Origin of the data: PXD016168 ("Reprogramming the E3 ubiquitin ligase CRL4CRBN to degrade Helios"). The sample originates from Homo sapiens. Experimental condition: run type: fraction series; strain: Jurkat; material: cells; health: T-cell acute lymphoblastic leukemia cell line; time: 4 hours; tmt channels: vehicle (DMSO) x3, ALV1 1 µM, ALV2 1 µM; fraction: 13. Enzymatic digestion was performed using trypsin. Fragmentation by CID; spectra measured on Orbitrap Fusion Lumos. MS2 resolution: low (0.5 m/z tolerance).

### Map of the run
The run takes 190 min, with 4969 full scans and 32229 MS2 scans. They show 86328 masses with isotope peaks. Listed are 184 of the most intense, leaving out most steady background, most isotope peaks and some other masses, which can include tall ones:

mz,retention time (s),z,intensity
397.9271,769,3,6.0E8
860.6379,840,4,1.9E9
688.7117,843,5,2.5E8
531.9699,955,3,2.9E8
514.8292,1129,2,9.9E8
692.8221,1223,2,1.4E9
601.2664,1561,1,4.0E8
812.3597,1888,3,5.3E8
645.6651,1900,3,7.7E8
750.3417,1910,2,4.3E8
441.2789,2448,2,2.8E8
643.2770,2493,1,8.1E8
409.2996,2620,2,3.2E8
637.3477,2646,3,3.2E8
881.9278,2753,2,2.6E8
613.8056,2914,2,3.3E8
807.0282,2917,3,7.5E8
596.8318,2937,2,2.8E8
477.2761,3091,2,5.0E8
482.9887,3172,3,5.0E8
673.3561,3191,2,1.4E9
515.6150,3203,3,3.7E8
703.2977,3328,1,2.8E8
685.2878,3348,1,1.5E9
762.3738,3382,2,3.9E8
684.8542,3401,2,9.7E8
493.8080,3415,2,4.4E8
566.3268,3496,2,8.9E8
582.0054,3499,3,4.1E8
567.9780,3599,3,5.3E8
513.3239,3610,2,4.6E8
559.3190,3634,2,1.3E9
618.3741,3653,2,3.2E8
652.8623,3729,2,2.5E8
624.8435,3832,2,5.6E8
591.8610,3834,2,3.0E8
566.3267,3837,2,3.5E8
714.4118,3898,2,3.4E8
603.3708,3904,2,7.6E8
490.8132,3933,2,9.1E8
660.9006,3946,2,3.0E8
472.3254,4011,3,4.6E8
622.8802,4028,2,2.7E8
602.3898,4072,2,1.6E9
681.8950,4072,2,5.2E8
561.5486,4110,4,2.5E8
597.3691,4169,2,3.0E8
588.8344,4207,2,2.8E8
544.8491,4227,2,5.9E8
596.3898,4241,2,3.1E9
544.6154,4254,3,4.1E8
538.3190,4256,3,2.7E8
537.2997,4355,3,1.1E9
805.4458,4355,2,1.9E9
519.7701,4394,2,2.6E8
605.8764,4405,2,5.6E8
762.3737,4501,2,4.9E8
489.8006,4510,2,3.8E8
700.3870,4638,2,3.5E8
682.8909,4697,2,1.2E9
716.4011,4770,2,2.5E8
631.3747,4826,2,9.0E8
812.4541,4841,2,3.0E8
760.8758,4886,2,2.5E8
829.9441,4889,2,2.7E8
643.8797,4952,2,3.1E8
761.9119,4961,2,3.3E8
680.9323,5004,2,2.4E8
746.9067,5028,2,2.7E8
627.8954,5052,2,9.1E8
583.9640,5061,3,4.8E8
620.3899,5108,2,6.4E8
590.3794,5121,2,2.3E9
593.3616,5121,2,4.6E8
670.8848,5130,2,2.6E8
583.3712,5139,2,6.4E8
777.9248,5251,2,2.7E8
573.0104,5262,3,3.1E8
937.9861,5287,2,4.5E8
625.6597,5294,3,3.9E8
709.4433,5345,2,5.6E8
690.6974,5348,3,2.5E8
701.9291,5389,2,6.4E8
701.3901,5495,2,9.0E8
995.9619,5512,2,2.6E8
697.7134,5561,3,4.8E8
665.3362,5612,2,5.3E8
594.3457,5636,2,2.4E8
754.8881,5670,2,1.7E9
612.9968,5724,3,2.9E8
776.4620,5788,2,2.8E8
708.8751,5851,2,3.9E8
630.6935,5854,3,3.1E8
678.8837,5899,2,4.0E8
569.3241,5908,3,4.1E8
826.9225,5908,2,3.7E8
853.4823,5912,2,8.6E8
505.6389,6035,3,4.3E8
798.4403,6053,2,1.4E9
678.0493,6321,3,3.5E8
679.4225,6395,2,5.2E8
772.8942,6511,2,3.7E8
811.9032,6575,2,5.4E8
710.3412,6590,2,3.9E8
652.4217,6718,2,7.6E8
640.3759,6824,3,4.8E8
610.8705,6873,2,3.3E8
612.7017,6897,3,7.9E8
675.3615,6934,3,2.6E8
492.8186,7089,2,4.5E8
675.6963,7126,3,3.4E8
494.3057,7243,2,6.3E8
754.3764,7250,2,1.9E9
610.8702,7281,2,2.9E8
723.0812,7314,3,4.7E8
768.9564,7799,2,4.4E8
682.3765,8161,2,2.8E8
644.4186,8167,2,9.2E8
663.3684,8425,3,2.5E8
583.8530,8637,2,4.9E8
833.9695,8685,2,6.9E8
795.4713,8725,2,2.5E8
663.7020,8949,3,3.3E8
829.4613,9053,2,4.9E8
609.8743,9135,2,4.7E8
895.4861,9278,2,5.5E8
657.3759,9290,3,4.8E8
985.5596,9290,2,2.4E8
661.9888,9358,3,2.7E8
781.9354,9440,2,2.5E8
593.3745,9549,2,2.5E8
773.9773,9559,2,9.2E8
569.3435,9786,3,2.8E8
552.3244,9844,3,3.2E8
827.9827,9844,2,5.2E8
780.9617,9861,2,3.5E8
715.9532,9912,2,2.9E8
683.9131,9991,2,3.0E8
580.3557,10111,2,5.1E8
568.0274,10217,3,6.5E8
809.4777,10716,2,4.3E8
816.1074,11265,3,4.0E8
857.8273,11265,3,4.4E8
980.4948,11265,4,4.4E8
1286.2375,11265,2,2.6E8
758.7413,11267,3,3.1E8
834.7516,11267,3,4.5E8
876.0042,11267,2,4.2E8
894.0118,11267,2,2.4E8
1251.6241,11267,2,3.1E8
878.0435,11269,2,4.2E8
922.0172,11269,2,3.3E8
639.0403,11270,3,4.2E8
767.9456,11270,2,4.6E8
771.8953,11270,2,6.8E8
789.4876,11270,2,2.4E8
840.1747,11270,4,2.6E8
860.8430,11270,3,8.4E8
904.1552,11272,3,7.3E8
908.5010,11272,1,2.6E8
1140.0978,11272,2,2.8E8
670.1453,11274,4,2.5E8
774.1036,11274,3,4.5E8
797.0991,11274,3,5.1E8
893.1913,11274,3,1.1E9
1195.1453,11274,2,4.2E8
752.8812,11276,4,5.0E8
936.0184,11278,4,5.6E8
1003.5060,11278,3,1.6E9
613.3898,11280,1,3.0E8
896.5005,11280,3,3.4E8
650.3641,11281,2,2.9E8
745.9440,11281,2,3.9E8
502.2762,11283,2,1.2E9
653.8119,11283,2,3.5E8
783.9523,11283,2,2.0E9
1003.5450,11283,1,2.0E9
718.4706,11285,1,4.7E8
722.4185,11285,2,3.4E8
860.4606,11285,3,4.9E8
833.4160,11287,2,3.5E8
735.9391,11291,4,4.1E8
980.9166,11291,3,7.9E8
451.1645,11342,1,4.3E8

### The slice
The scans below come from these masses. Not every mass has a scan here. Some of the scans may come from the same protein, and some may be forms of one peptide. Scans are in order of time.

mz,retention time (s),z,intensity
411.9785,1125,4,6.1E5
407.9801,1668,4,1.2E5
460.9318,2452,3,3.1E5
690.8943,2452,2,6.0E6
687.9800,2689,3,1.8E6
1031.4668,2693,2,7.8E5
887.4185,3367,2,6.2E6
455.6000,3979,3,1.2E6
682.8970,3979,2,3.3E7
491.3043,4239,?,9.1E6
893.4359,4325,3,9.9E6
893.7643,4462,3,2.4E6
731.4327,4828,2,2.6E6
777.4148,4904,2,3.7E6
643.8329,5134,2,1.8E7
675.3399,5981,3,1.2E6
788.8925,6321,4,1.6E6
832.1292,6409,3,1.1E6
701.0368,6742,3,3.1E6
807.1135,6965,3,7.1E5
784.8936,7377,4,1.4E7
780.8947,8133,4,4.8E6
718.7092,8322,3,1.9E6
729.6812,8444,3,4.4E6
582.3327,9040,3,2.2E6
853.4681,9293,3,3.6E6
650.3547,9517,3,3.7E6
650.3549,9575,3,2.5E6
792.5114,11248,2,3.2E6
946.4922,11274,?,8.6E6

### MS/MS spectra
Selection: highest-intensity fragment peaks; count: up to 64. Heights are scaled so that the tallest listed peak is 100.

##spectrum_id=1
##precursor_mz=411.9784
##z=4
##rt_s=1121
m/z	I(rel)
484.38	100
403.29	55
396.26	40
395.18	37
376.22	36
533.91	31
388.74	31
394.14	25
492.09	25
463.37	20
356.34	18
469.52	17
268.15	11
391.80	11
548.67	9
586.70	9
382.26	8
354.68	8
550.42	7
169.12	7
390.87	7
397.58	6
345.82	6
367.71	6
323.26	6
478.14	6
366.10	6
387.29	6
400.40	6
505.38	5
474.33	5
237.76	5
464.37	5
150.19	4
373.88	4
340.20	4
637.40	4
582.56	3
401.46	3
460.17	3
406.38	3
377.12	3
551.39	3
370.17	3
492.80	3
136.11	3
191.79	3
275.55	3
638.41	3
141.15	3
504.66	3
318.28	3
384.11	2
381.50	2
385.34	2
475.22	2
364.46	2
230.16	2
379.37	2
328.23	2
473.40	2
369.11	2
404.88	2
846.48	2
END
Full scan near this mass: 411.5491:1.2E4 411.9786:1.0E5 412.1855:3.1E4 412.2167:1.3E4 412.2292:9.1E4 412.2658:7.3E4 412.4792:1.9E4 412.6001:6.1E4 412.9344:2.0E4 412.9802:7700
Top candidate: [TMT6plex]-PM[Oxidation]YAHHISSK[TMT6plex]
Confidence: near certain
Protein: THO complex subunit 2 (THOC2, Q8NI27)
Fragment assignments: 136.11 Y immonium, 376.22 y1+, 377.12 y1+ 13C, 395.18 b8+++, 463.37 y2+, 464.37 y2+ 13C, 469.52 y6++, 474.33 b2+, 492.09 b6++, 548.67 b7++, 550.42 y3+, 551.39 y3+ 13C, 586.70 y8++, 637.40 b3+

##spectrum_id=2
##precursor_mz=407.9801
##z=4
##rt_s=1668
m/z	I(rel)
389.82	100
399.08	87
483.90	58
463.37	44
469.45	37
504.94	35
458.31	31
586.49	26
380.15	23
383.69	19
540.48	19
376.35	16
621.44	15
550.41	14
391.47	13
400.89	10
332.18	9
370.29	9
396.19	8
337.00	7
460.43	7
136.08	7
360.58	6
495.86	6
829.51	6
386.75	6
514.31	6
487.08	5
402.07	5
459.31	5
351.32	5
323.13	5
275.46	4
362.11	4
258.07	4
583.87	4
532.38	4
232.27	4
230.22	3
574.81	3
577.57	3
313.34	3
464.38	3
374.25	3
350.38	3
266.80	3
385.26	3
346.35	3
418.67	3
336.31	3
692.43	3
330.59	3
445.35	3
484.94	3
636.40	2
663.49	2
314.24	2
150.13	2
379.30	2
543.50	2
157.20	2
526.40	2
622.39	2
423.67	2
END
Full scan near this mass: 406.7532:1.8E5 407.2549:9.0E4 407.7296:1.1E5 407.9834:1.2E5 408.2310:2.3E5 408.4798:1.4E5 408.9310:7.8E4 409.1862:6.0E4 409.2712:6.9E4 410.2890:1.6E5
Relative to scan 1, the neutral mass is about 15.99 Da lighter. Recurring here: that scan's y1+, y2+, y3+, y6++ and y8++. Moved by the same mass, divided by the ion's charge: that scan's b2+ to 458.31, b3+ to 621.44, b6++ to 483.90, b7++ to 540.48, b8+++ to 389.82.
Top candidate: [TMT6plex]-PMYAHHISSK[TMT6plex]
Confidence: near certain
Protein: THO complex subunit 2 (THOC2, Q8NI27)
Fragment assignments: 136.08 Y immonium, 332.18 y4++, 376.35 y1+, 389.82 b8+++, 391.47 y8+++, 400.89 y5++, 445.35 y2-H2O+, 458.31 b2+, 459.31 b2+ 13C, 463.37 y2+, 464.38 y2+ 13C, 469.45 y6++, 483.90 b6++, 504.94 y7++, 532.38 y3-H2O+, 540.48 b7++, 550.41 y3+, 583.87 b8++, 586.49 y8++, 621.44 b3+, 622.39 b3+ 13C, 663.49 y4+, 692.43 b4+, 829.51 b5+

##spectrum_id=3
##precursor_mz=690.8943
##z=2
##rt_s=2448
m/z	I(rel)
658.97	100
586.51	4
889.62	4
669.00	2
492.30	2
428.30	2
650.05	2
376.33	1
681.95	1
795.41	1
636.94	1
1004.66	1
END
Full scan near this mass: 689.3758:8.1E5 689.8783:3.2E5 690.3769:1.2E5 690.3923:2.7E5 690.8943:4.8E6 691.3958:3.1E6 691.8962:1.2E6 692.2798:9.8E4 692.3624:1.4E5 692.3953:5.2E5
Top candidate: [TMT6plex]-M[Oxidation]DTTTPLK[TMT6plex]
Confidence: very likely
Protein: Negative elongation factor A (NELFA, Q9H3P2)
Fragment assignments: 376.33 y1+, 492.30 b2+, 586.51 y3+, 795.41 b5+, 889.62 y6+

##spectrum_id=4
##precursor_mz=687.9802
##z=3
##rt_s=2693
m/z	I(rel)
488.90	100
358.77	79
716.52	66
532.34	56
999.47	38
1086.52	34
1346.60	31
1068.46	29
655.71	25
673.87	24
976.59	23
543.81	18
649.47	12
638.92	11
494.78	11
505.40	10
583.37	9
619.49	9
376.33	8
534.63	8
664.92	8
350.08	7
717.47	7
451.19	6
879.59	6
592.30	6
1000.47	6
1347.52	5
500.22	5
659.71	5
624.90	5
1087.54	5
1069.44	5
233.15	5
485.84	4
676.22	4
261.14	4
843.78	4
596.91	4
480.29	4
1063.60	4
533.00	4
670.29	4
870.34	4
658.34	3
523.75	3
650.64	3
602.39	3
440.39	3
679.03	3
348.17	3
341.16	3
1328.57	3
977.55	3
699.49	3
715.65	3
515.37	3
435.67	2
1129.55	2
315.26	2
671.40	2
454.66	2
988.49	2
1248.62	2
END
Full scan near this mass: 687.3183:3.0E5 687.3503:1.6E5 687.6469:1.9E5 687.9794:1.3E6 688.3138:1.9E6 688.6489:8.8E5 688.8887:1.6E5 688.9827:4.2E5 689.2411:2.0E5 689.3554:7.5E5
Top candidate: [TMT6plex]-SES[Phospho]PC[Carbamidomethyl]ESPYPNEK[TMT6plex]
Confidence: very likely
Also possible: [TMT6plex]-S[Phospho]ESPC[Carbamidomethyl]ESPYPNEK[TMT6plex], long shot
The peaks do not settle the modification site.
Protein: THO complex subunit 2 (THOC2, Q8NI27)
Fragment assignments (best match): 358.77 y4++, 376.33 y1+, 440.39 y5++, 488.90 y6++, 494.78 b7-H3PO4++, 500.22 b6++, 505.40 y2+, 515.37 b3-H3PO4+, 532.34 y7++, 583.37 b8-H2O++, 592.30 b8++, 596.91 y8++, 602.39 y3-NH3+, 619.49 y3+, 624.90 b9-H3PO4++, 655.71 p-H3PO4+++, 664.92 b9-H2O++, 699.49 y4-NH3+, 716.52 y4+, 717.47 y4+ 13C, 870.34 b5+, 879.59 y5+, 976.59 y6+, 977.55 y6+ 13C, 988.49 b7-H3PO4+, 999.47 b6+, 1000.47 b6+ 13C, 1063.60 y7+, 1068.46 b7-H2O+, 1069.44 b7-H2O+ 13C, 1086.52 b7+, 1087.54 b7+ 13C, 1248.62 b9-H3PO4+, 1328.57 b9-H2O+, 1346.60 b9+, 1347.52 b9+ 13C

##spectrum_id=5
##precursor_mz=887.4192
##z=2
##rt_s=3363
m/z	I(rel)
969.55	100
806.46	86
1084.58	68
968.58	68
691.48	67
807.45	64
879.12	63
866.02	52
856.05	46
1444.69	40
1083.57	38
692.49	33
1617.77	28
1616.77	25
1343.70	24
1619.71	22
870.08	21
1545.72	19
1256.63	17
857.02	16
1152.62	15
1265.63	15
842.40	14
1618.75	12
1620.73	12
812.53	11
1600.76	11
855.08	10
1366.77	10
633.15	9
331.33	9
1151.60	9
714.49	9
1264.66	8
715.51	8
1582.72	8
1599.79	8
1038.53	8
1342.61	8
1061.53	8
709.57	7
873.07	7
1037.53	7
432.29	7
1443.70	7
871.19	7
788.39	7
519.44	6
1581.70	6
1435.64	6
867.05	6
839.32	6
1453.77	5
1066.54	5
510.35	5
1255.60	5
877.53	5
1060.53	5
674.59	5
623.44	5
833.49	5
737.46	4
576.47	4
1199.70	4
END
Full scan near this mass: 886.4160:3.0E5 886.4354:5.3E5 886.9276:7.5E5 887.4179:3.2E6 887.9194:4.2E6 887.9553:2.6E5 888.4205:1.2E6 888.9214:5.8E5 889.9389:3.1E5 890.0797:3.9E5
Top candidate: [TMT6plex]-TTSGDDAC[Carbamidomethyl]NLTSFR
Confidence: near certain
Protein: Dedicator of cytokinesis protein 7 (DOCK7, Q96N67)
Fragment assignments: 331.33 b1+, 432.29 b2+, 510.35 y4+, 519.44 b3+, 576.47 b4+, 623.44 y5+, 691.48 b5+, 692.49 b5+ 13C, 737.46 y6+, 788.39 b6-H2O+, 806.46 b6+, 877.53 b7+, 968.58 y8+, 1037.53 b8+, 1066.54 y9-NH3+, 1083.57 y9+, 1151.60 b9+, 1255.60 y11+, 1264.66 b10+, 1342.61 y12+, 1435.64 b12-NH3+, 1443.70 y13+, 1581.70 b13-H2O+, 1582.72 b13-NH3+, 1599.79 b13+

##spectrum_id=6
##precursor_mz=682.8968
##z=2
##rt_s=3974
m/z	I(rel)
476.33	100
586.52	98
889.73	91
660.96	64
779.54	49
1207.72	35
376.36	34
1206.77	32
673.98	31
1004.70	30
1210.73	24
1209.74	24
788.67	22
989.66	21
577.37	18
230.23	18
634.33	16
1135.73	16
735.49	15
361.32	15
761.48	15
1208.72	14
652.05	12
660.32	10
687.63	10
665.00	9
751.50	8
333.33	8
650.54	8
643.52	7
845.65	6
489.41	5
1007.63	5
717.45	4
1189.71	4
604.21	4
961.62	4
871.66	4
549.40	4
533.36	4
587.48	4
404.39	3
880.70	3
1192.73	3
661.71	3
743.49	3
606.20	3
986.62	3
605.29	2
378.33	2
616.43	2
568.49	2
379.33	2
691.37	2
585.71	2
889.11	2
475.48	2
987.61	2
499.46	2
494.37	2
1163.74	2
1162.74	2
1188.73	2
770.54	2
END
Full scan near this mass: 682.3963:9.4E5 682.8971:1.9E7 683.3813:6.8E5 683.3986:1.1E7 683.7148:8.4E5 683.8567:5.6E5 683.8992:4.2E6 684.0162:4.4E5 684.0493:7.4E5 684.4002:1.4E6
Relative to scan 3, this peptide measures about 16.00 Da lighter. Recurring here: that scan's y1+, y3+ and y6+. Moved by the same mass: scan 3's b2+ to 476.33, b5+ to 779.54.
Top candidate: [TMT6plex]-MDTTTPLK[TMT6plex]
Confidence: near certain
Protein: Negative elongation factor A (NELFA, Q9H3P2)
Fragment assignments: 333.33 a1+, 361.32 b1+, 376.36 y1+, 476.33 b2+, 489.41 y2+, 549.40 a3+, 568.49 y3-H2O+, 577.37 b3+, 586.52 y3+, 587.48 y3+ 13C, 650.54 a4+, 660.32 b4-H2O+, 673.98 p-H2O++, 687.63 y4+, 751.50 a5+, 761.48 b5-H2O+, 770.54 y5-H2O+, 779.54 b5+, 788.67 y5+, 871.66 y6-H2O+, 889.73 y6+, 961.62 a7+, 986.62 y7-H2O+, 989.66 b7+, 1004.70 y7+

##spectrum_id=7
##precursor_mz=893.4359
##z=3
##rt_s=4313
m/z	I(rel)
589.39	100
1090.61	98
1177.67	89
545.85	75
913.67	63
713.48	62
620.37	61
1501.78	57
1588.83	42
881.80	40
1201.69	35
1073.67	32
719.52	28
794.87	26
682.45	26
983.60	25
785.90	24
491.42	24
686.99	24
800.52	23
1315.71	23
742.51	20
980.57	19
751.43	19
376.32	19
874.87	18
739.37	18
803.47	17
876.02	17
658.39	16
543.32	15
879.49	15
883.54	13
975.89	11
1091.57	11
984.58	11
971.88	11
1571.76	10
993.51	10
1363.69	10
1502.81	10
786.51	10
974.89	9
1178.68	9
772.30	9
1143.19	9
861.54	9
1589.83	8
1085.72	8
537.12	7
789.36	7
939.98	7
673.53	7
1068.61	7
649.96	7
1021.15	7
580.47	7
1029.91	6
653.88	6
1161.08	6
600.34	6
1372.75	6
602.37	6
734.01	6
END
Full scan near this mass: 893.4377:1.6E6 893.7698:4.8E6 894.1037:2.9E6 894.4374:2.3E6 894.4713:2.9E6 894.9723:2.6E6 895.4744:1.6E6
Top candidate: [TMT6plex]-QGQGLSLC[Carbamidomethyl]QNGESPNC[Carbamidomethyl]VEDK[TMT6plex]
Confidence: near certain
Protein: Transcription factor IIIA (GTF3A, Q92664)
Fragment assignments: 376.32 y1+, 491.42 y2+, 543.32 b3+, 545.85 y7++, 589.39 y8++, 600.34 b4+, 602.37 y3-H2O+, 620.37 y3+, 653.88 y9++, 658.39 b10++, 673.53 y10-H2O++, 682.45 y10++, 686.99 b11++, 713.48 b5+, 719.52 y4+, 739.37 y11++, 742.51 b12-H2O++, 751.43 b12++, 785.90 b13-H2O++, 800.52 b6+, 803.47 y12++, 861.54 y5-H2O+, 879.49 y5+, 883.54 y13++, 913.67 b7+, 939.98 y14++, 980.57 b16++, 983.60 y15++, 993.51 y6+, 1021.15 b17-H2O++, 1029.91 b17++, 1068.61 y17++, 1073.67 b8+, 1085.72 b18-H2O++, 1090.61 y7+, 1091.57 y7+ 13C, 1143.19 b19-H2O++, 1161.08 y19++, 1177.67 y8+, 1178.68 y8+ 13C, 1201.69 b9+, 1315.71 b10+, 1363.69 y10+, 1372.75 b11+, 1501.78 b12+, 1502.81 b12+ 13C, 1571.76 b13-NH3+, 1588.83 b13+, 1589.83 b13+ 13C

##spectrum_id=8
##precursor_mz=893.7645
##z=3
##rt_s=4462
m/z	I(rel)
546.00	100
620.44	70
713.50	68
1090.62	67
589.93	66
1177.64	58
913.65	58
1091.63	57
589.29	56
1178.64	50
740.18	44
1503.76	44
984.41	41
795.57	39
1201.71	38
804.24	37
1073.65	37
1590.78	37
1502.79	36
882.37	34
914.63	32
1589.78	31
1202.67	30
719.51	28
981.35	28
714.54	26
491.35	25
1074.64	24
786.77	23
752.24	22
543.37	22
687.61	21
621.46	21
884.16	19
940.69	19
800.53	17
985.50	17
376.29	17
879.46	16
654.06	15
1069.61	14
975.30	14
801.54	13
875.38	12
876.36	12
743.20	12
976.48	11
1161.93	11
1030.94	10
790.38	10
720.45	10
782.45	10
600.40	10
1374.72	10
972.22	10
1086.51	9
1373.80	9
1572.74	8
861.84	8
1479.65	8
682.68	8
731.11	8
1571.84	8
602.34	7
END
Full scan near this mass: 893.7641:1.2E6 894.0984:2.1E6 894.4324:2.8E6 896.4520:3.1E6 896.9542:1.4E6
Compared with scan 7, the neutral mass is about 0.99 Da heavier. Shared peaks include scan 7's y4+, y5+, y7+, y7++, y8+, y8++, y9++ and y10++.
Top candidate: [TMT6plex]-QGQGLSLC[Carbamidomethyl]QN[Deamidated]GESPNC[Carbamidomethyl]VEDK[TMT6plex]
Confidence: likely
Also possible: [TMT6plex]-QGQGLSLC[Carbamidomethyl]Q[Deamidated]NGESPNC[Carbamidomethyl]VEDK[TMT6plex], long shot
The peaks do not settle the modification site.
Protein: Transcription factor IIIA (GTF3A, Q92664)
Fragment assignments (best match): 376.29 y1+, 491.35 y2+, 543.37 b3+, 546.00 y7++, 589.29 y8++, 600.40 b4+, 602.34 y3-H2O+, 620.44 y3+, 621.46 y3+ 13C, 654.06 y9++, 682.68 y10++, 687.61 b11++, 713.50 b5+, 714.54 b5+ 13C, 719.51 y4+, 720.45 y4+ 13C, 731.11 y11-H2O++, 740.18 y11++, 743.20 b12-H2O++, 752.24 b12++, 782.45 b6-H2O+, 795.57 b13++, 800.53 b6+, 804.24 y12++, 879.46 y5+, 884.16 y13++, 913.65 b7+, 914.63 b7+ 13C, 940.69 y14++, 972.22 b16-H2O++, 981.35 b16++, 984.41 y15++, 1030.94 b17++, 1073.65 b8+, 1074.64 b8+ 13C, 1090.62 y7+, 1091.63 y7+ 13C, 1161.93 y19++, 1177.64 y8+, 1178.64 y8+ 13C, 1201.71 b9+, 1202.67 b9+ 13C, 1373.80 b11+, 1502.79 b12+, 1571.84 b13-H2O+, 1589.78 b13+, 1590.78 b13+ 13C

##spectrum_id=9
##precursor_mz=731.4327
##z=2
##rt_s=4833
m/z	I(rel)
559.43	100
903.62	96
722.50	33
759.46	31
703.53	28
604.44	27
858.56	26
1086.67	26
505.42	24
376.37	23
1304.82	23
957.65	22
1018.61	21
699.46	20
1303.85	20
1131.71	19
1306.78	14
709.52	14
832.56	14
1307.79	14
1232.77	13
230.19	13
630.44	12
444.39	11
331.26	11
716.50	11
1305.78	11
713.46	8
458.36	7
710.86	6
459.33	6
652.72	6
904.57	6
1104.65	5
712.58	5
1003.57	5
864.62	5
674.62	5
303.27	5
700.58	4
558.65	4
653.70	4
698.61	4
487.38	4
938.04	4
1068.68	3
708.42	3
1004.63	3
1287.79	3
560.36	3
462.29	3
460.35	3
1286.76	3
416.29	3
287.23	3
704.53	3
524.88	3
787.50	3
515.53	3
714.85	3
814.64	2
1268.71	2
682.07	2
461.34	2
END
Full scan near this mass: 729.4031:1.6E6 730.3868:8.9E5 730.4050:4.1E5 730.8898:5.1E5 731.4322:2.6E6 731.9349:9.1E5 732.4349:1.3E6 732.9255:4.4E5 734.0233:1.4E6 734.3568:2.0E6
Top candidate: [TMT6plex]-TLDAEVVEK[TMT6plex]
Confidence: near certain
Protein: Negative elongation factor A (NELFA, Q9H3P2)
Fragment assignments: 303.27 a1+, 331.26 b1+, 376.37 y1+, 416.29 a2+, 444.39 b2+, 487.38 y2-H2O+, 505.42 y2+, 559.43 b3+, 560.36 b3+ 13C, 604.44 y3+, 630.44 b4+, 703.53 y4+, 704.53 y4+ 13C, 722.50 p-H2O++, 759.46 b5+, 814.64 y5-H2O+, 832.56 y5+, 858.56 b6+, 903.62 y6+, 904.57 y6+ 13C, 957.65 b7+, 1018.61 y7+, 1068.68 b8-H2O+, 1086.67 b8+, 1131.71 y8+

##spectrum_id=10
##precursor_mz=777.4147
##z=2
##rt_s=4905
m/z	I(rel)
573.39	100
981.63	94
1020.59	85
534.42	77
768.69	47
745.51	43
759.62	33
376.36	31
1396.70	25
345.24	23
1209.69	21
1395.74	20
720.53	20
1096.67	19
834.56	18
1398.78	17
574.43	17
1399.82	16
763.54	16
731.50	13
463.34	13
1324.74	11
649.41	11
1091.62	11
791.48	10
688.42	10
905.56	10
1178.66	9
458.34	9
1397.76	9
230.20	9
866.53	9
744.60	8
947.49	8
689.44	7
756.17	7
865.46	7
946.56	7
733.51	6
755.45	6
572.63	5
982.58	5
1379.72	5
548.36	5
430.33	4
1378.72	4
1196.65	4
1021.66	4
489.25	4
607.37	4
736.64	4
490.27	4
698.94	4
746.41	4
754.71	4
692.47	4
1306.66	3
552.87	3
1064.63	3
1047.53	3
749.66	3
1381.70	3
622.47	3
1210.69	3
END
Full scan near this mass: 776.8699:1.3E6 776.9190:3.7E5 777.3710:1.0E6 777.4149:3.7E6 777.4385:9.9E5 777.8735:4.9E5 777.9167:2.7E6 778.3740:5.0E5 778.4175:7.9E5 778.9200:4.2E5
Top candidate: [TMT6plex]-DLDFANDASK[TMT6plex]
Confidence: near certain
Protein: Inositol 1,4,5-trisphosphate-gated calcium channel ITPR1 (ITPR1, Q14643)
Fragment assignments: 345.24 b1+, 376.36 y1+, 430.33 a2+, 458.34 b2+, 463.34 y2+, 534.42 y3+, 573.39 b3+, 574.43 b3+ 13C, 649.41 y4+, 692.47 a4+, 720.53 b4+, 745.51 y5-H2O+, 763.54 y5+, 768.69 p-H2O++, 791.48 b5+, 834.56 y6+, 905.56 b6+, 981.63 y7+, 982.58 y7+ 13C, 1020.59 b7+, 1021.66 b7+ 13C, 1091.62 b8+, 1096.67 y8+, 1178.66 b9+, 1209.69 y9+, 1210.69 y9+ 13C

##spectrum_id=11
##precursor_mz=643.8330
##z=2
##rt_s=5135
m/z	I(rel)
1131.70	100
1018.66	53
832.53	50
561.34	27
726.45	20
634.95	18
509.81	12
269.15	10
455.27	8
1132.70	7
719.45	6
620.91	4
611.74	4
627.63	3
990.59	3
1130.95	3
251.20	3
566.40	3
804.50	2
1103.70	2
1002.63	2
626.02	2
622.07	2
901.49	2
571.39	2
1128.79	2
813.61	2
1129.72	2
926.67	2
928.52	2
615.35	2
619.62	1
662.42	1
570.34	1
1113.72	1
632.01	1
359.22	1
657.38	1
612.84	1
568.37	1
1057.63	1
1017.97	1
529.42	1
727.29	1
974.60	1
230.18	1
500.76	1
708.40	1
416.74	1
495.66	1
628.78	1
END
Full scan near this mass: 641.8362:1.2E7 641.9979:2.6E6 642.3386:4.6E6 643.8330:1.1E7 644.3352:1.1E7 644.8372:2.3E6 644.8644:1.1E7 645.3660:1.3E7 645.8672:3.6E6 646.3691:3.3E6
Top candidate: [TMT6plex]-ESDTGLWLH
Confidence: near certain
Protein: Negative elongation factor A (NELFA, Q9H3P2)
Fragment assignments: 251.20 y2-H2O+, 269.15 y2+, 455.27 y3+, 561.34 b3+, 634.95 p-H2O++, 662.42 b4+, 719.45 b5+, 726.45 y6+, 727.29 y6+ 13C, 804.50 a6+, 832.53 b6+, 990.59 a7+, 1018.66 b7+, 1103.70 a8+, 1131.70 b8+, 1132.70 b8+ 13C

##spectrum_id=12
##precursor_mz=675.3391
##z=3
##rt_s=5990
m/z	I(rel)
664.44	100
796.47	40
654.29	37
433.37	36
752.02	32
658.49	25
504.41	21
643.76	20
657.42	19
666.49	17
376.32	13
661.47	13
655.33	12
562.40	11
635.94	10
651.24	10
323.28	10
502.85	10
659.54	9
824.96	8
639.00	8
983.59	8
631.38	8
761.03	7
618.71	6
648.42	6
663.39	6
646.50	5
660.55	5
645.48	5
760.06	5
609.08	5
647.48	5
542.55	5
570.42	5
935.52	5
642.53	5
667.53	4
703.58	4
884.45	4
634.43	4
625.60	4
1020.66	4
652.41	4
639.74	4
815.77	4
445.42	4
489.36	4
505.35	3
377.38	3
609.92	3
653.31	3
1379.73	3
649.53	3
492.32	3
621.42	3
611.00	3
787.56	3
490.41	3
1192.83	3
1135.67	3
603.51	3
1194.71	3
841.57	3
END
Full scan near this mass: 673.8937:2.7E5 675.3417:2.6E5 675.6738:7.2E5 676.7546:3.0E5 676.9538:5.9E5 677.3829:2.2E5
Top candidate: [TMT6plex]-N[Deamidated]NDFYVTGESYAGK[TMT6plex]
Confidence: toss-up
Also possible: [TMT6plex]-NN[Deamidated]DFYVTGESYAGK[TMT6plex], toss-up
The peaks do not settle the modification site.
Protein: Probable serine carboxypeptidase CPVL (CPVL, Q9H3G5)
Fragment assignments (best match): 376.32 y1+, 377.38 y1+ 13C, 433.37 y2+, 504.41 y3+, 505.35 y3+ 13C, 635.94 b9++, 643.76 y10-H2O++ or y10-NH3++, 752.02 b11-H2O++, 761.03 b11++, 796.47 b12++, 824.96 b13++, 884.45 b5+, 983.59 b6+

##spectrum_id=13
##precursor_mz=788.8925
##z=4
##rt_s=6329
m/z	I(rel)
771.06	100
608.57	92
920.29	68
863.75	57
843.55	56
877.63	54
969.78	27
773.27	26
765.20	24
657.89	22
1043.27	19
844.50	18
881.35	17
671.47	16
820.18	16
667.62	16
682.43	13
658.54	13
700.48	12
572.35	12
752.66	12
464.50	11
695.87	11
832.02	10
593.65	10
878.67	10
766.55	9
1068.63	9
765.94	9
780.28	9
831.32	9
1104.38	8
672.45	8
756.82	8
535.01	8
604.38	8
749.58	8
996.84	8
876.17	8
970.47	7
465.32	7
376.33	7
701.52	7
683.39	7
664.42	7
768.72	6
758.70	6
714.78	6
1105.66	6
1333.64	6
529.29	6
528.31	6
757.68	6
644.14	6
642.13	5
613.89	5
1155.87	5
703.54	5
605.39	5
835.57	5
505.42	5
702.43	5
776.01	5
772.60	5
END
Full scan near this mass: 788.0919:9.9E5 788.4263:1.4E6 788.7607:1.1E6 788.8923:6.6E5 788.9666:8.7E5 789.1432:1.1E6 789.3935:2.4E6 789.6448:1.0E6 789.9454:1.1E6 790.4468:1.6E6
Top candidate: [TMT6plex]-VSGVVGDPQM[Oxidation]VLSAPHPGLSEAHNPAGHM[Oxidation]
Confidence: very likely
Protein: Transcription factor E2-alpha (TCF3, P15923)
Fragment assignments: 528.31 y5+, 535.01 b9++, 572.35 b4+, 608.57 b10++, 613.89 y18+++, 642.13 y6+, 657.89 b11++, 667.62 y13++, 671.47 b5+, 672.45 b5+ 13C, 695.87 y20+++, 700.48 a6+, 771.06 y22+++, 820.18 y16++, 843.55 b7+, 844.50 b7+ 13C, 863.75 y17++, 920.29 y18++, 969.78 y19++, 1043.27 y20++, 1068.63 b9+, 1155.87 y22++, 1333.64 y13+

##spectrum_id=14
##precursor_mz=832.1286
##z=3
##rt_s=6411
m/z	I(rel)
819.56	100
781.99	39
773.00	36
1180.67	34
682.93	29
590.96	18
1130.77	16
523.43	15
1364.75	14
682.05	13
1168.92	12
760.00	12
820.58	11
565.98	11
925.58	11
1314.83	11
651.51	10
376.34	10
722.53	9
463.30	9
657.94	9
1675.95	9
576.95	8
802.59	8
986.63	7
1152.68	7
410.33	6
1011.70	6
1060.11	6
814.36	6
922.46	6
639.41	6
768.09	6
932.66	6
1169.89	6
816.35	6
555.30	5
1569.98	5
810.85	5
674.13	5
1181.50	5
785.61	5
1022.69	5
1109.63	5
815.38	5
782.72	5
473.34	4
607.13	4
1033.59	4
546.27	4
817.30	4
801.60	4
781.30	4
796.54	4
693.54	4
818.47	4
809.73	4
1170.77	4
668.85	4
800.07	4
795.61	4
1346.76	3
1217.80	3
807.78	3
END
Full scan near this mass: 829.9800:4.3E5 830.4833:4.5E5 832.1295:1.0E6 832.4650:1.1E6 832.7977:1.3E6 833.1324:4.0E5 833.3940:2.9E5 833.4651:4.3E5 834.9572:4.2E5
Top candidate: [TMT6plex]-SRPPEEPSAPSPTLPAQFK[TMT6plex]
Confidence: near certain
Protein: Negative elongation factor A (NELFA, Q9H3P2)
Fragment assignments: 376.34 y1+, 410.33 y5++, 463.30 b6++, 473.34 b2+, 523.43 y2+, 555.30 b8++, 565.98 y8++, 590.96 b9++, 651.51 y3+, 657.94 y10++, 682.93 b11++, 693.54 y11++, 722.53 y4+, 773.00 b13-H2O++, 781.99 b13++, 785.61 y13++, 796.54 b5+, 801.60 y5-H2O+, 802.59 y5-NH3+, 819.56 y5+, 820.58 y5+ 13C, 922.46 b16++, 925.58 b6+, 932.66 y6+, 986.63 b17++, 1011.70 y17++, 1022.69 b7+, 1033.59 y7+, 1060.11 b18++, 1109.63 b8+, 1130.77 y8+, 1180.67 b9+, 1181.50 b9+ 13C, 1217.80 y9+, 1314.83 y10+, 1346.76 b11-H2O+, 1364.75 b11+, 1569.98 y13+, 1675.95 b14+

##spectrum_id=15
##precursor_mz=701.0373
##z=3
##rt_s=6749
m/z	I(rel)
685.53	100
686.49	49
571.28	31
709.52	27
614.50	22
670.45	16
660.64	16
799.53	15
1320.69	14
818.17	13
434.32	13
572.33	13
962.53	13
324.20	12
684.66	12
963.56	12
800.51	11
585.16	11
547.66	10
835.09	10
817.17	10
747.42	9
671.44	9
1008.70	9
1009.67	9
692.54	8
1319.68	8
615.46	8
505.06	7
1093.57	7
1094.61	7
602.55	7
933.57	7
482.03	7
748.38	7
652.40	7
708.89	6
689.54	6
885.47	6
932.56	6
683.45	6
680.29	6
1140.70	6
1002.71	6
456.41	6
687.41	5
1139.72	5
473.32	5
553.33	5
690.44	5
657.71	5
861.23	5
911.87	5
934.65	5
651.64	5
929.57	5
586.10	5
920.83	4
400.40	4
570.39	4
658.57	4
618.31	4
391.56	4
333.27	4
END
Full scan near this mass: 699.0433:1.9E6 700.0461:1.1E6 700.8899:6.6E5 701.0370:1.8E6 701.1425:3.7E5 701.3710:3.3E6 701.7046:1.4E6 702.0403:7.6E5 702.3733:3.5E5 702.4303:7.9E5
Top candidate: [TMT6plex]-LISAAPPEMYEVHTASR
Confidence: near certain
Protein: Rho guanine nucleotide exchange factor 2 (ARHGEF2, Q92974)
Fragment assignments: 333.27 y3+, 400.40 y7++, 434.32 y4+, 456.41 b2+, 482.03 y8++, 505.06 b8++, 547.66 y9++, 553.33 y5-H2O+, 570.39 b9++, 571.28 y5+, 572.33 y5+ 13C, 614.50 b4+, 615.46 b4+ 13C, 660.64 y11++, 670.45 y6+, 671.44 y6+ 13C, 685.53 b5+, 686.49 b5+ 13C, 708.89 y12++, 799.53 y7+, 962.53 y8+, 1008.70 b8+, 1093.57 y9+, 1139.72 b9+, 1319.68 y11+

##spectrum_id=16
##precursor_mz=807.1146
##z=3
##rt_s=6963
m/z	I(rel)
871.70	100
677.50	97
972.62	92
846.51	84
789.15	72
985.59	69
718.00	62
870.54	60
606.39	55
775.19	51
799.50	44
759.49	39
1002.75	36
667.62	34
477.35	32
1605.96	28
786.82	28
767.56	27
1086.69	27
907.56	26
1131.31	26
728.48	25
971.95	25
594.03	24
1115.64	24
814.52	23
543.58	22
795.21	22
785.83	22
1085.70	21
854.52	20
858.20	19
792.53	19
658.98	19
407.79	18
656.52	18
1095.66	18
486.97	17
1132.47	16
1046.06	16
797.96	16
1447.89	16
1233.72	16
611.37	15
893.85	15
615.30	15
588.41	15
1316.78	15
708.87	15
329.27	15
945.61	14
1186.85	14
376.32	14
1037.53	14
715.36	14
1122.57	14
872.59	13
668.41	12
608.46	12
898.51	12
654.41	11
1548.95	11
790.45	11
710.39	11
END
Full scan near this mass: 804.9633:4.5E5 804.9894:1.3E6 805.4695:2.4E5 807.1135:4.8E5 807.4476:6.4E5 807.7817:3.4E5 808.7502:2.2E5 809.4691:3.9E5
Top candidate: [TMT6plex]-VQASLAAN[Deamidated]TFTITGHAETK[TMT6plex]
Confidence: near certain
Protein: Transcription factor BTF3 (BTF3, P20290)
Fragment assignments: 329.27 b1+, 376.32 y1+, 407.79 y5++, 477.35 y2+, 486.97 y7++, 588.41 y3-H2O+, 594.03 y9++, 606.39 y3+, 608.46 b10-H2O++, 615.30 b4+, 667.62 y10++, 677.50 y4+, 710.39 b5-H2O+, 718.00 y11++, 728.48 b5+, 775.19 b13++, 799.50 b6+, 814.52 y5+, 846.51 y14++, 854.52 y6-NH3+, 870.54 b7+, 871.70 y6+ or b15++, 898.51 b16-H2O++, 907.56 b16++, 971.95 b17++, 972.62 y7+, 985.59 b8+, 1046.06 y18++, 1085.70 y8+, 1086.69 b9+, 1233.72 b10+, 1316.78 b11-H2O+ or y10-NH3+, 1447.89 b12+, 1548.95 b13+, 1605.96 b14+

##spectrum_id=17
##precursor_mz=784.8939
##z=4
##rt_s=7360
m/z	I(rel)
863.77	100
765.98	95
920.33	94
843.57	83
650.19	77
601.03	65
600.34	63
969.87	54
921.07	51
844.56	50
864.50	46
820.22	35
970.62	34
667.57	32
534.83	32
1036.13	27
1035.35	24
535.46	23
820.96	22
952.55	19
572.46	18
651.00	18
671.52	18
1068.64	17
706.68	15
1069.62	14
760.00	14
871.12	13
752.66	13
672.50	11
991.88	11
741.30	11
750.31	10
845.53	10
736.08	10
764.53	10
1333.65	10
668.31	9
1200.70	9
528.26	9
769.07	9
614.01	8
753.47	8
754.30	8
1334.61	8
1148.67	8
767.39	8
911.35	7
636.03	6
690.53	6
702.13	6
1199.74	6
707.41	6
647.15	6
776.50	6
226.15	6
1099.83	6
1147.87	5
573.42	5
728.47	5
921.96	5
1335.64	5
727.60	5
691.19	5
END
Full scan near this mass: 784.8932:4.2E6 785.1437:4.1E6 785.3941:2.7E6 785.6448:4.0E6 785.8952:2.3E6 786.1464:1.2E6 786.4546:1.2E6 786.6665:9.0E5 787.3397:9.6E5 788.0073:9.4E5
Relative to scan 13, this peptide measures about 15.99 Da lighter. Shared peaks include scan 13's y5+, y13+, y13++, y16++, y17++, y18++, y18+++ and y19++. Moved by the same mass, divided by the ion's charge: that scan's y20++ to 1035.35, y20+++ to 690.53, y22++ to 1147.87.
Top candidate: [TMT6plex]-VSGVVGDPQMVLSAPHPGLSEAHNPAGHM[Oxidation]
Confidence: very likely
Protein: Transcription factor E2-alpha (TCF3, P15923)
Fragment assignments: 528.26 y5+, 572.46 b4+, 573.42 b4+ 13C, 614.01 y18+++, 667.57 y13++, 671.52 b5+, 690.53 y20+++, 706.68 b12++, 728.47 b6+, 736.08 y14++, 820.22 y16++, 843.57 b7+, 844.56 b7+ 13C, 863.77 y17++, 920.33 y18++, 969.87 y19++, 970.62 b18-H2O++, 1035.35 y20++, 1036.13 b19++, 1068.64 b9+, 1069.62 b9+ 13C, 1147.87 y22++, 1199.74 b10+, 1333.65 y13+, 1334.61 y13+ 13C

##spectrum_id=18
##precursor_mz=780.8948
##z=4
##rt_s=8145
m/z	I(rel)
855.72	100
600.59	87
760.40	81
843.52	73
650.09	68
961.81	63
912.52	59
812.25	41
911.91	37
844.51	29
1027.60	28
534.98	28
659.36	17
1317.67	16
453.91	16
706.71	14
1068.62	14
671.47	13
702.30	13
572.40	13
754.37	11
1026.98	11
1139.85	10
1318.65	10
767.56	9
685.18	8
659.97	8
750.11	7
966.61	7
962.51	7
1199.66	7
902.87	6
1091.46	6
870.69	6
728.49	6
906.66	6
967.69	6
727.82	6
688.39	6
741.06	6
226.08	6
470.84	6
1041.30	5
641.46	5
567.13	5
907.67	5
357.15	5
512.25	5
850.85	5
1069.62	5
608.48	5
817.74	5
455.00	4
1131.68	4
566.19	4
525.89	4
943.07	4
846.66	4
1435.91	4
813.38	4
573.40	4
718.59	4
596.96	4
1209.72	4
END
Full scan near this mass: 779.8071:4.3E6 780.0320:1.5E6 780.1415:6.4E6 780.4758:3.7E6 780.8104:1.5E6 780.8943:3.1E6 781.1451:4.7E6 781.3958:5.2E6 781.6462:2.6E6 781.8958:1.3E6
Compared with scan 17, this peptide measures about 16.00 Da lighter. Shared peaks include that scan's b4+, b5+, b6+, b7+, b9+, b10+ and b12++. Shifted by that mass, divided by the ion's charge: scan 17's y5+ to 512.25, y13+ to 1317.67, y13++ to 659.36, y16++ to 812.25, y17++ to 855.72.
Top candidate: [TMT6plex]-VSGVVGDPQMVLSAPHPGLSEAHNPAGHM
Confidence: near certain
Protein: Transcription factor E2-alpha (TCF3, P15923)
Fragment assignments: 512.25 y5+, 525.89 y10++, 534.98 b9++, 572.40 b4+, 573.40 b4+ 13C, 600.59 b10++, 650.09 b11++, 659.36 y13++, 671.47 b5+, 685.18 y20+++, 706.71 b12++, 728.49 b6+, 754.37 y22-H2O+++ or y22-NH3+++, 760.40 y22+++, 767.56 y15-H2O++, 812.25 y16++, 843.52 b7+, 844.51 b7+ 13C, 855.72 y17++, 911.91 y18++, 961.81 y19++, 1026.98 y20++, 1068.62 b9+, 1069.62 b9+ 13C, 1139.85 y22++, 1199.66 b10+, 1317.67 y13+, 1318.65 y13+ 13C

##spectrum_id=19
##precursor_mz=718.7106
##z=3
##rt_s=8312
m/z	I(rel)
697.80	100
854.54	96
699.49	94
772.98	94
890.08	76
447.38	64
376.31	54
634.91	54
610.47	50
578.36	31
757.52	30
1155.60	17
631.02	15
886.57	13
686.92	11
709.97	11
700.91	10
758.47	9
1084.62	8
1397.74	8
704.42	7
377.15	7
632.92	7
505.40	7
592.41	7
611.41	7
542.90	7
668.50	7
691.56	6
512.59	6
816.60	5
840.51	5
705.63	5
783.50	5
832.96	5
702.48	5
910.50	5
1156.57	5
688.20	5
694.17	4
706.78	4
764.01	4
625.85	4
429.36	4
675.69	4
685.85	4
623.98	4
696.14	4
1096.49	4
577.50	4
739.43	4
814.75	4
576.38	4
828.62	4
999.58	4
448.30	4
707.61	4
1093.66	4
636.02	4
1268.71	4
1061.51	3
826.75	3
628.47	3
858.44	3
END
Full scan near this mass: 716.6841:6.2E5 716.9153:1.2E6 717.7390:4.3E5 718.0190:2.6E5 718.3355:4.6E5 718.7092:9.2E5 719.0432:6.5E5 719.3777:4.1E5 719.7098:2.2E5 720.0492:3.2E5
Top candidate: [TMT6plex]-PGGQVDGDEALEFYAK[TMT6plex]
Confidence: near certain
Protein: Inositol 1,4,5-trisphosphate-gated calcium channel ITPR1 (ITPR1, Q14643)
Fragment assignments: 376.31 y1+, 377.15 y1+ 13C, 429.36 y2-H2O+, 447.38 y2+, 448.30 y2+ 13C, 542.90 b9++, 578.36 b10++, 592.41 y3-H2O+, 610.47 y3+, 611.41 y3+ 13C, 625.85 b11-H2O++, 634.91 b11++, 668.50 b5+, 699.49 b12++, 757.52 y4+, 758.47 y4+ 13C, 764.01 b13-H2O++, 772.98 b13++, 783.50 b6+, 840.51 b7+, 854.54 b14++, 886.57 y5+, 890.08 b15++, 999.58 y6+, 1084.62 b9+, 1155.60 b10+, 1156.57 b10+ 13C, 1268.71 b11+, 1397.74 b12+

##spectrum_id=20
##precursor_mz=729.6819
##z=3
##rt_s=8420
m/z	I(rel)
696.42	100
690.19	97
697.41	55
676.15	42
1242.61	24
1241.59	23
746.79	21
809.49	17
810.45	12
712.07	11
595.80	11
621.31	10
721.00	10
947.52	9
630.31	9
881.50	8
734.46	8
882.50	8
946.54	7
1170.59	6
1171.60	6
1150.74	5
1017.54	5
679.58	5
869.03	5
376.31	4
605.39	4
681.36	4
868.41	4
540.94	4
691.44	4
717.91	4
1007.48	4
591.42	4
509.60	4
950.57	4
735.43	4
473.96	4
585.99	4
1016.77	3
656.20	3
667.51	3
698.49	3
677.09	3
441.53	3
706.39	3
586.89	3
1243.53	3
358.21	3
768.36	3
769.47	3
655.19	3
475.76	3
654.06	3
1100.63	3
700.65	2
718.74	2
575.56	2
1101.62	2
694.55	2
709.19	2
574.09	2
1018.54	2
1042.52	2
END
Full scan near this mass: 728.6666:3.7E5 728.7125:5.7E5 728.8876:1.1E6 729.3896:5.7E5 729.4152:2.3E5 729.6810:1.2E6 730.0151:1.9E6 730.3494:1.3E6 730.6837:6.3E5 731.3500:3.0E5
Top candidate: [TMT6plex]-NNFEFC[Carbamidomethyl]EAHIPFYNR
Confidence: near certain
Protein: AP-5 complex subunit mu-1 (AP5M1, Q9H0R1)
Fragment assignments: 473.96 y7++, 605.39 b3+, 621.31 b8++, 654.06 y10++, 690.19 b9++, 696.42 y5+, 697.41 y5+ 13C, 734.46 b4+, 735.43 b4+ 13C, 746.79 b10++, 809.49 y6+, 881.50 b5+, 946.54 y7+, 1017.54 y8+, 1018.54 y8+ 13C, 1170.59 b7+, 1171.60 b7+ 13C, 1241.59 b8+

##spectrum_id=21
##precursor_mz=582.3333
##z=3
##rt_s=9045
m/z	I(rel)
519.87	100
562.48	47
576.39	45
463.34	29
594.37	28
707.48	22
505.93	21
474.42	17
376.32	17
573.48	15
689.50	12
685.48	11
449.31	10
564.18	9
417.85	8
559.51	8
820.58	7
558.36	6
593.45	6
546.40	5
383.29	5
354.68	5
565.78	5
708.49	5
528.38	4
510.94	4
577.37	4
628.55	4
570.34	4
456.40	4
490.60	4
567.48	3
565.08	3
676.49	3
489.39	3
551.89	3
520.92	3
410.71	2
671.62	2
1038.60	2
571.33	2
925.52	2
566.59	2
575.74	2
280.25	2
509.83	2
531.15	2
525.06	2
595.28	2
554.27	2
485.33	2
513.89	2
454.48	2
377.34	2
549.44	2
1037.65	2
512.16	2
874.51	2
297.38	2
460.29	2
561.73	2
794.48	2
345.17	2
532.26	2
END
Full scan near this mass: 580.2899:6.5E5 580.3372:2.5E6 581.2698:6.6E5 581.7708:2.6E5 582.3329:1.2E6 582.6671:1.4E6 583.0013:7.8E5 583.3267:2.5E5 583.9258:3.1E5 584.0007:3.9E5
Top candidate: [TMT6plex]-LIHDGC[Carbamidomethyl]LLW[Dioxidation]K[TMT6plex]
Confidence: very likely
Protein: Rho guanine nucleotide exchange factor 2 (ARHGEF2, Q92974)
Fragment assignments: 376.32 y1+, 377.34 y1+ 13C, 383.29 b5++, 456.40 b2+, 463.34 b6++, 593.45 b3+, 594.37 y2+, 595.28 y2+ 13C, 685.48 b9++, 689.50 y3-H2O+, 707.48 y3+, 820.58 y4+, 925.52 b6+, 1037.65 y6+, 1038.60 b7+

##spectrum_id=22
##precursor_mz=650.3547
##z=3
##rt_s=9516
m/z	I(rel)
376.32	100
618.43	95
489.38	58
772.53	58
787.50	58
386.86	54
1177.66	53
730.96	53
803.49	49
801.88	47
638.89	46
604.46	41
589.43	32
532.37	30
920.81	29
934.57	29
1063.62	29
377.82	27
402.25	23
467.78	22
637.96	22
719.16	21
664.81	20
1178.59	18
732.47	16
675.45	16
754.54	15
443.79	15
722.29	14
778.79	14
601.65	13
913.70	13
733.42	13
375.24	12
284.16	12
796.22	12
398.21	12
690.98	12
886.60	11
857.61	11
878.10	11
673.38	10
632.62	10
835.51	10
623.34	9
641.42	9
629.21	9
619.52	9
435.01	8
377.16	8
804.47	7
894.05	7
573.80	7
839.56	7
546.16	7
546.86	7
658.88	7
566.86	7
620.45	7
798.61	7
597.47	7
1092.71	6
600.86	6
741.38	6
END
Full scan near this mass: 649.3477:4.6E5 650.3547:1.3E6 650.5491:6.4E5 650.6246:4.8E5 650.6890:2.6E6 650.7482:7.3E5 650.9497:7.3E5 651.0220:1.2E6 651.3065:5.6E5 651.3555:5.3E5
Top candidate: [TMT6plex]-LEM[Oxidation]IAMENPADLK[TMT6plex]
Confidence: near certain
Protein: Ubiquitin-protein ligase E3A (UBE3A, Q05086)
Fragment assignments: 376.32 y1+, 377.16 y1+ 13C, 386.86 y5++, 435.01 y6-H2O++, 443.79 y6++, 467.78 b6++, 489.38 y2+, 532.37 b7++, 573.80 y8++, 589.43 b8++, 604.46 y3+, 637.96 b9++, 673.38 b10++, 675.45 y4+, 730.96 b11++, 732.47 b4+, 754.54 y5-H2O+, 772.53 y5+, 787.50 b12++, 803.49 b5+, 804.47 b5+ 13C, 886.60 y6+, 934.57 b6+, 1063.62 b7+, 1177.66 b8+, 1178.59 b8+ 13C

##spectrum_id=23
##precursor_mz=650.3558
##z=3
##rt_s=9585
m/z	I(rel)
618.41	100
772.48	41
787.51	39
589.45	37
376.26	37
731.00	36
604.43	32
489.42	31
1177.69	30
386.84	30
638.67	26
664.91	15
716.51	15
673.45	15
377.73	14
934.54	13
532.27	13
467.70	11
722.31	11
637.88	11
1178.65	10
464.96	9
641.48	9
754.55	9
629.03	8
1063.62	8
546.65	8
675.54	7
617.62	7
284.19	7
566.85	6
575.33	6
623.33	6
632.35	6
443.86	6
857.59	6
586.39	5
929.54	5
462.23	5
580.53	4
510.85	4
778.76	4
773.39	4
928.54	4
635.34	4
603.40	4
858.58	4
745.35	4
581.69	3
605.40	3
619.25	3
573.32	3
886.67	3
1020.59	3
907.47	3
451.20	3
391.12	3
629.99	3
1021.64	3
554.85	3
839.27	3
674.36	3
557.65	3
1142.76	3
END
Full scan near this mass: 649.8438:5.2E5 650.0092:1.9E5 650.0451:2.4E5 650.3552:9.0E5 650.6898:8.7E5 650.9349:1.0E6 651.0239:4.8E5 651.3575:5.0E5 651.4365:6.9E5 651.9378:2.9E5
Same precursor as scan 22. A modification may sit on another residue here, which would move the fragments between the two sites. Recurring here: that scan's y1+, y2+, y3+, y4+, y5+, y5++, y6+ and y6++.
Top candidate: [TMT6plex]-LEMIAM[Oxidation]ENPADLK[TMT6plex]
Confidence: very likely
Protein: Ubiquitin-protein ligase E3A (UBE3A, Q05086)
Fragment assignments: 376.26 y1+, 386.84 y5++, 443.86 y6++, 467.70 b6++, 489.42 y2+, 532.27 b7++, 575.33 a3+, 589.45 b8++, 603.40 b3+, 604.43 y3+, 605.40 y3+ 13C, 629.03 b9-H2O++, 637.88 b9++, 673.45 b10++, 675.54 y4+, 716.51 b4+, 731.00 b11++, 754.55 y5-H2O+, 772.48 y5+, 773.39 y5+ 13C, 787.51 b5+ or b12++, 886.67 y6+, 934.54 b6+, 1063.62 b7+, 1177.69 b8+, 1178.65 b8+ 13C

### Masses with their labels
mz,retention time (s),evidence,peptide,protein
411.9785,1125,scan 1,[TMT6plex]-PM[Oxidation]YAHHISSK[TMT6plex],THOC2
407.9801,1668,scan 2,[TMT6plex]-PMYAHHISSK[TMT6plex],THOC2
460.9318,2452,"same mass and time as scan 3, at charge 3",[TMT6plex]-M[Oxidation]DTTTPLK[TMT6plex],NELFA
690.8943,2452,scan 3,[TMT6plex]-M[Oxidation]DTTTPLK[TMT6plex],NELFA
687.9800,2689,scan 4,[TMT6plex]-SES[Phospho]PC[Carbamidomethyl]ESPYPNEK[TMT6plex] (site uncertain),THOC2
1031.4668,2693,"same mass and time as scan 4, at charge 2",[TMT6plex]-SES[Phospho]PC[Carbamidomethyl]ESPYPNEK[TMT6plex] (site uncertain),THOC2
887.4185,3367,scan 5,[TMT6plex]-TTSGDDAC[Carbamidomethyl]NLTSFR,DOCK7
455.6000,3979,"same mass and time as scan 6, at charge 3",[TMT6plex]-MDTTTPLK[TMT6plex],NELFA
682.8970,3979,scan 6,[TMT6plex]-MDTTTPLK[TMT6plex],NELFA
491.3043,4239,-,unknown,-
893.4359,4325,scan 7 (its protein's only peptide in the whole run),[TMT6plex]-QGQGLSLC[Carbamidomethyl]QNGESPNC[Carbamidomethyl]VEDK[TMT6plex],GTF3A (rests on one peptide)
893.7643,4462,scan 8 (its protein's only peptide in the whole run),[TMT6plex]-QGQGLSLC[Carbamidomethyl]QN[Deamidated]GESPNC[Carbamidomethyl]VEDK[TMT6plex] (site uncertain),GTF3A (rests on one peptide)
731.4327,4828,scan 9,[TMT6plex]-TLDAEVVEK[TMT6plex],NELFA
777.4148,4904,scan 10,[TMT6plex]-DLDFANDASK[TMT6plex],ITPR1
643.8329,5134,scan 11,[TMT6plex]-ESDTGLWLH,NELFA
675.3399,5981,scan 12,[TMT6plex]-N[Deamidated]NDFYVTGESYAGK[TMT6plex] (site uncertain),CPVL
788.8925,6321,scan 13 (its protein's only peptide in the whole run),[TMT6plex]-VSGVVGDPQM[Oxidation]VLSAPHPGLSEAHNPAGHM[Oxidation],TCF3 (rests on one peptide)
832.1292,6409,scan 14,[TMT6plex]-SRPPEEPSAPSPTLPAQFK[TMT6plex],NELFA
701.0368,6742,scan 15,[TMT6plex]-LISAAPPEMYEVHTASR,ARHGEF2
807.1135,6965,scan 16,[TMT6plex]-VQASLAAN[Deamidated]TFTITGHAETK[TMT6plex],BTF3
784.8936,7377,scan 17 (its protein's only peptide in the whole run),[TMT6plex]-VSGVVGDPQMVLSAPHPGLSEAHNPAGHM[Oxidation],TCF3 (rests on one peptide)
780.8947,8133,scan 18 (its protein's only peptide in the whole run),[TMT6plex]-VSGVVGDPQMVLSAPHPGLSEAHNPAGHM,TCF3 (rests on one peptide)
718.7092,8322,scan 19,[TMT6plex]-PGGQVDGDEALEFYAK[TMT6plex],ITPR1
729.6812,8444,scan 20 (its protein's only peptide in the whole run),[TMT6plex]-NNFEFC[Carbamidomethyl]EAHIPFYNR,AP5M1 (rests on one peptide)
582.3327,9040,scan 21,[TMT6plex]-LIHDGC[Carbamidomethyl]LLW[Dioxidation]K[TMT6plex],ARHGEF2
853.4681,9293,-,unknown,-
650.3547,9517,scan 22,[TMT6plex]-LEM[Oxidation]IAMENPADLK[TMT6plex],UBE3A
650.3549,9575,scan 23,[TMT6plex]-LEMIAM[Oxidation]ENPADLK[TMT6plex],UBE3A
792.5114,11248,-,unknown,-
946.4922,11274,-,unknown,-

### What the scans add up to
- Scans 1, 2 and 4: 2 peptides of THO complex subunit 2 (THOC2, Q8NI27). These scans cover residues 820-829 and 1514-1526 of its 1593 residues.
- Scans 3, 6, 9, 11 and 14: 4 peptides of Negative elongation factor A (NELFA, Q9H3P2). These scans cover residues 6-14, 208-215, 277-285 and 353-371 of its 528 residues.
- Scans 10 and 19: 2 peptides of Inositol 1,4,5-trisphosphate-gated calcium channel ITPR1 (ITPR1, Q14643). These scans cover residues 442-451 and 2184-2199 of its 2758 residues.
- Scans 15 and 21: 2 peptides of Rho guanine nucleotide exchange factor 2 (ARHGEF2, Q92974). These scans cover residues 473-482 and 540-556 of its 986 residues.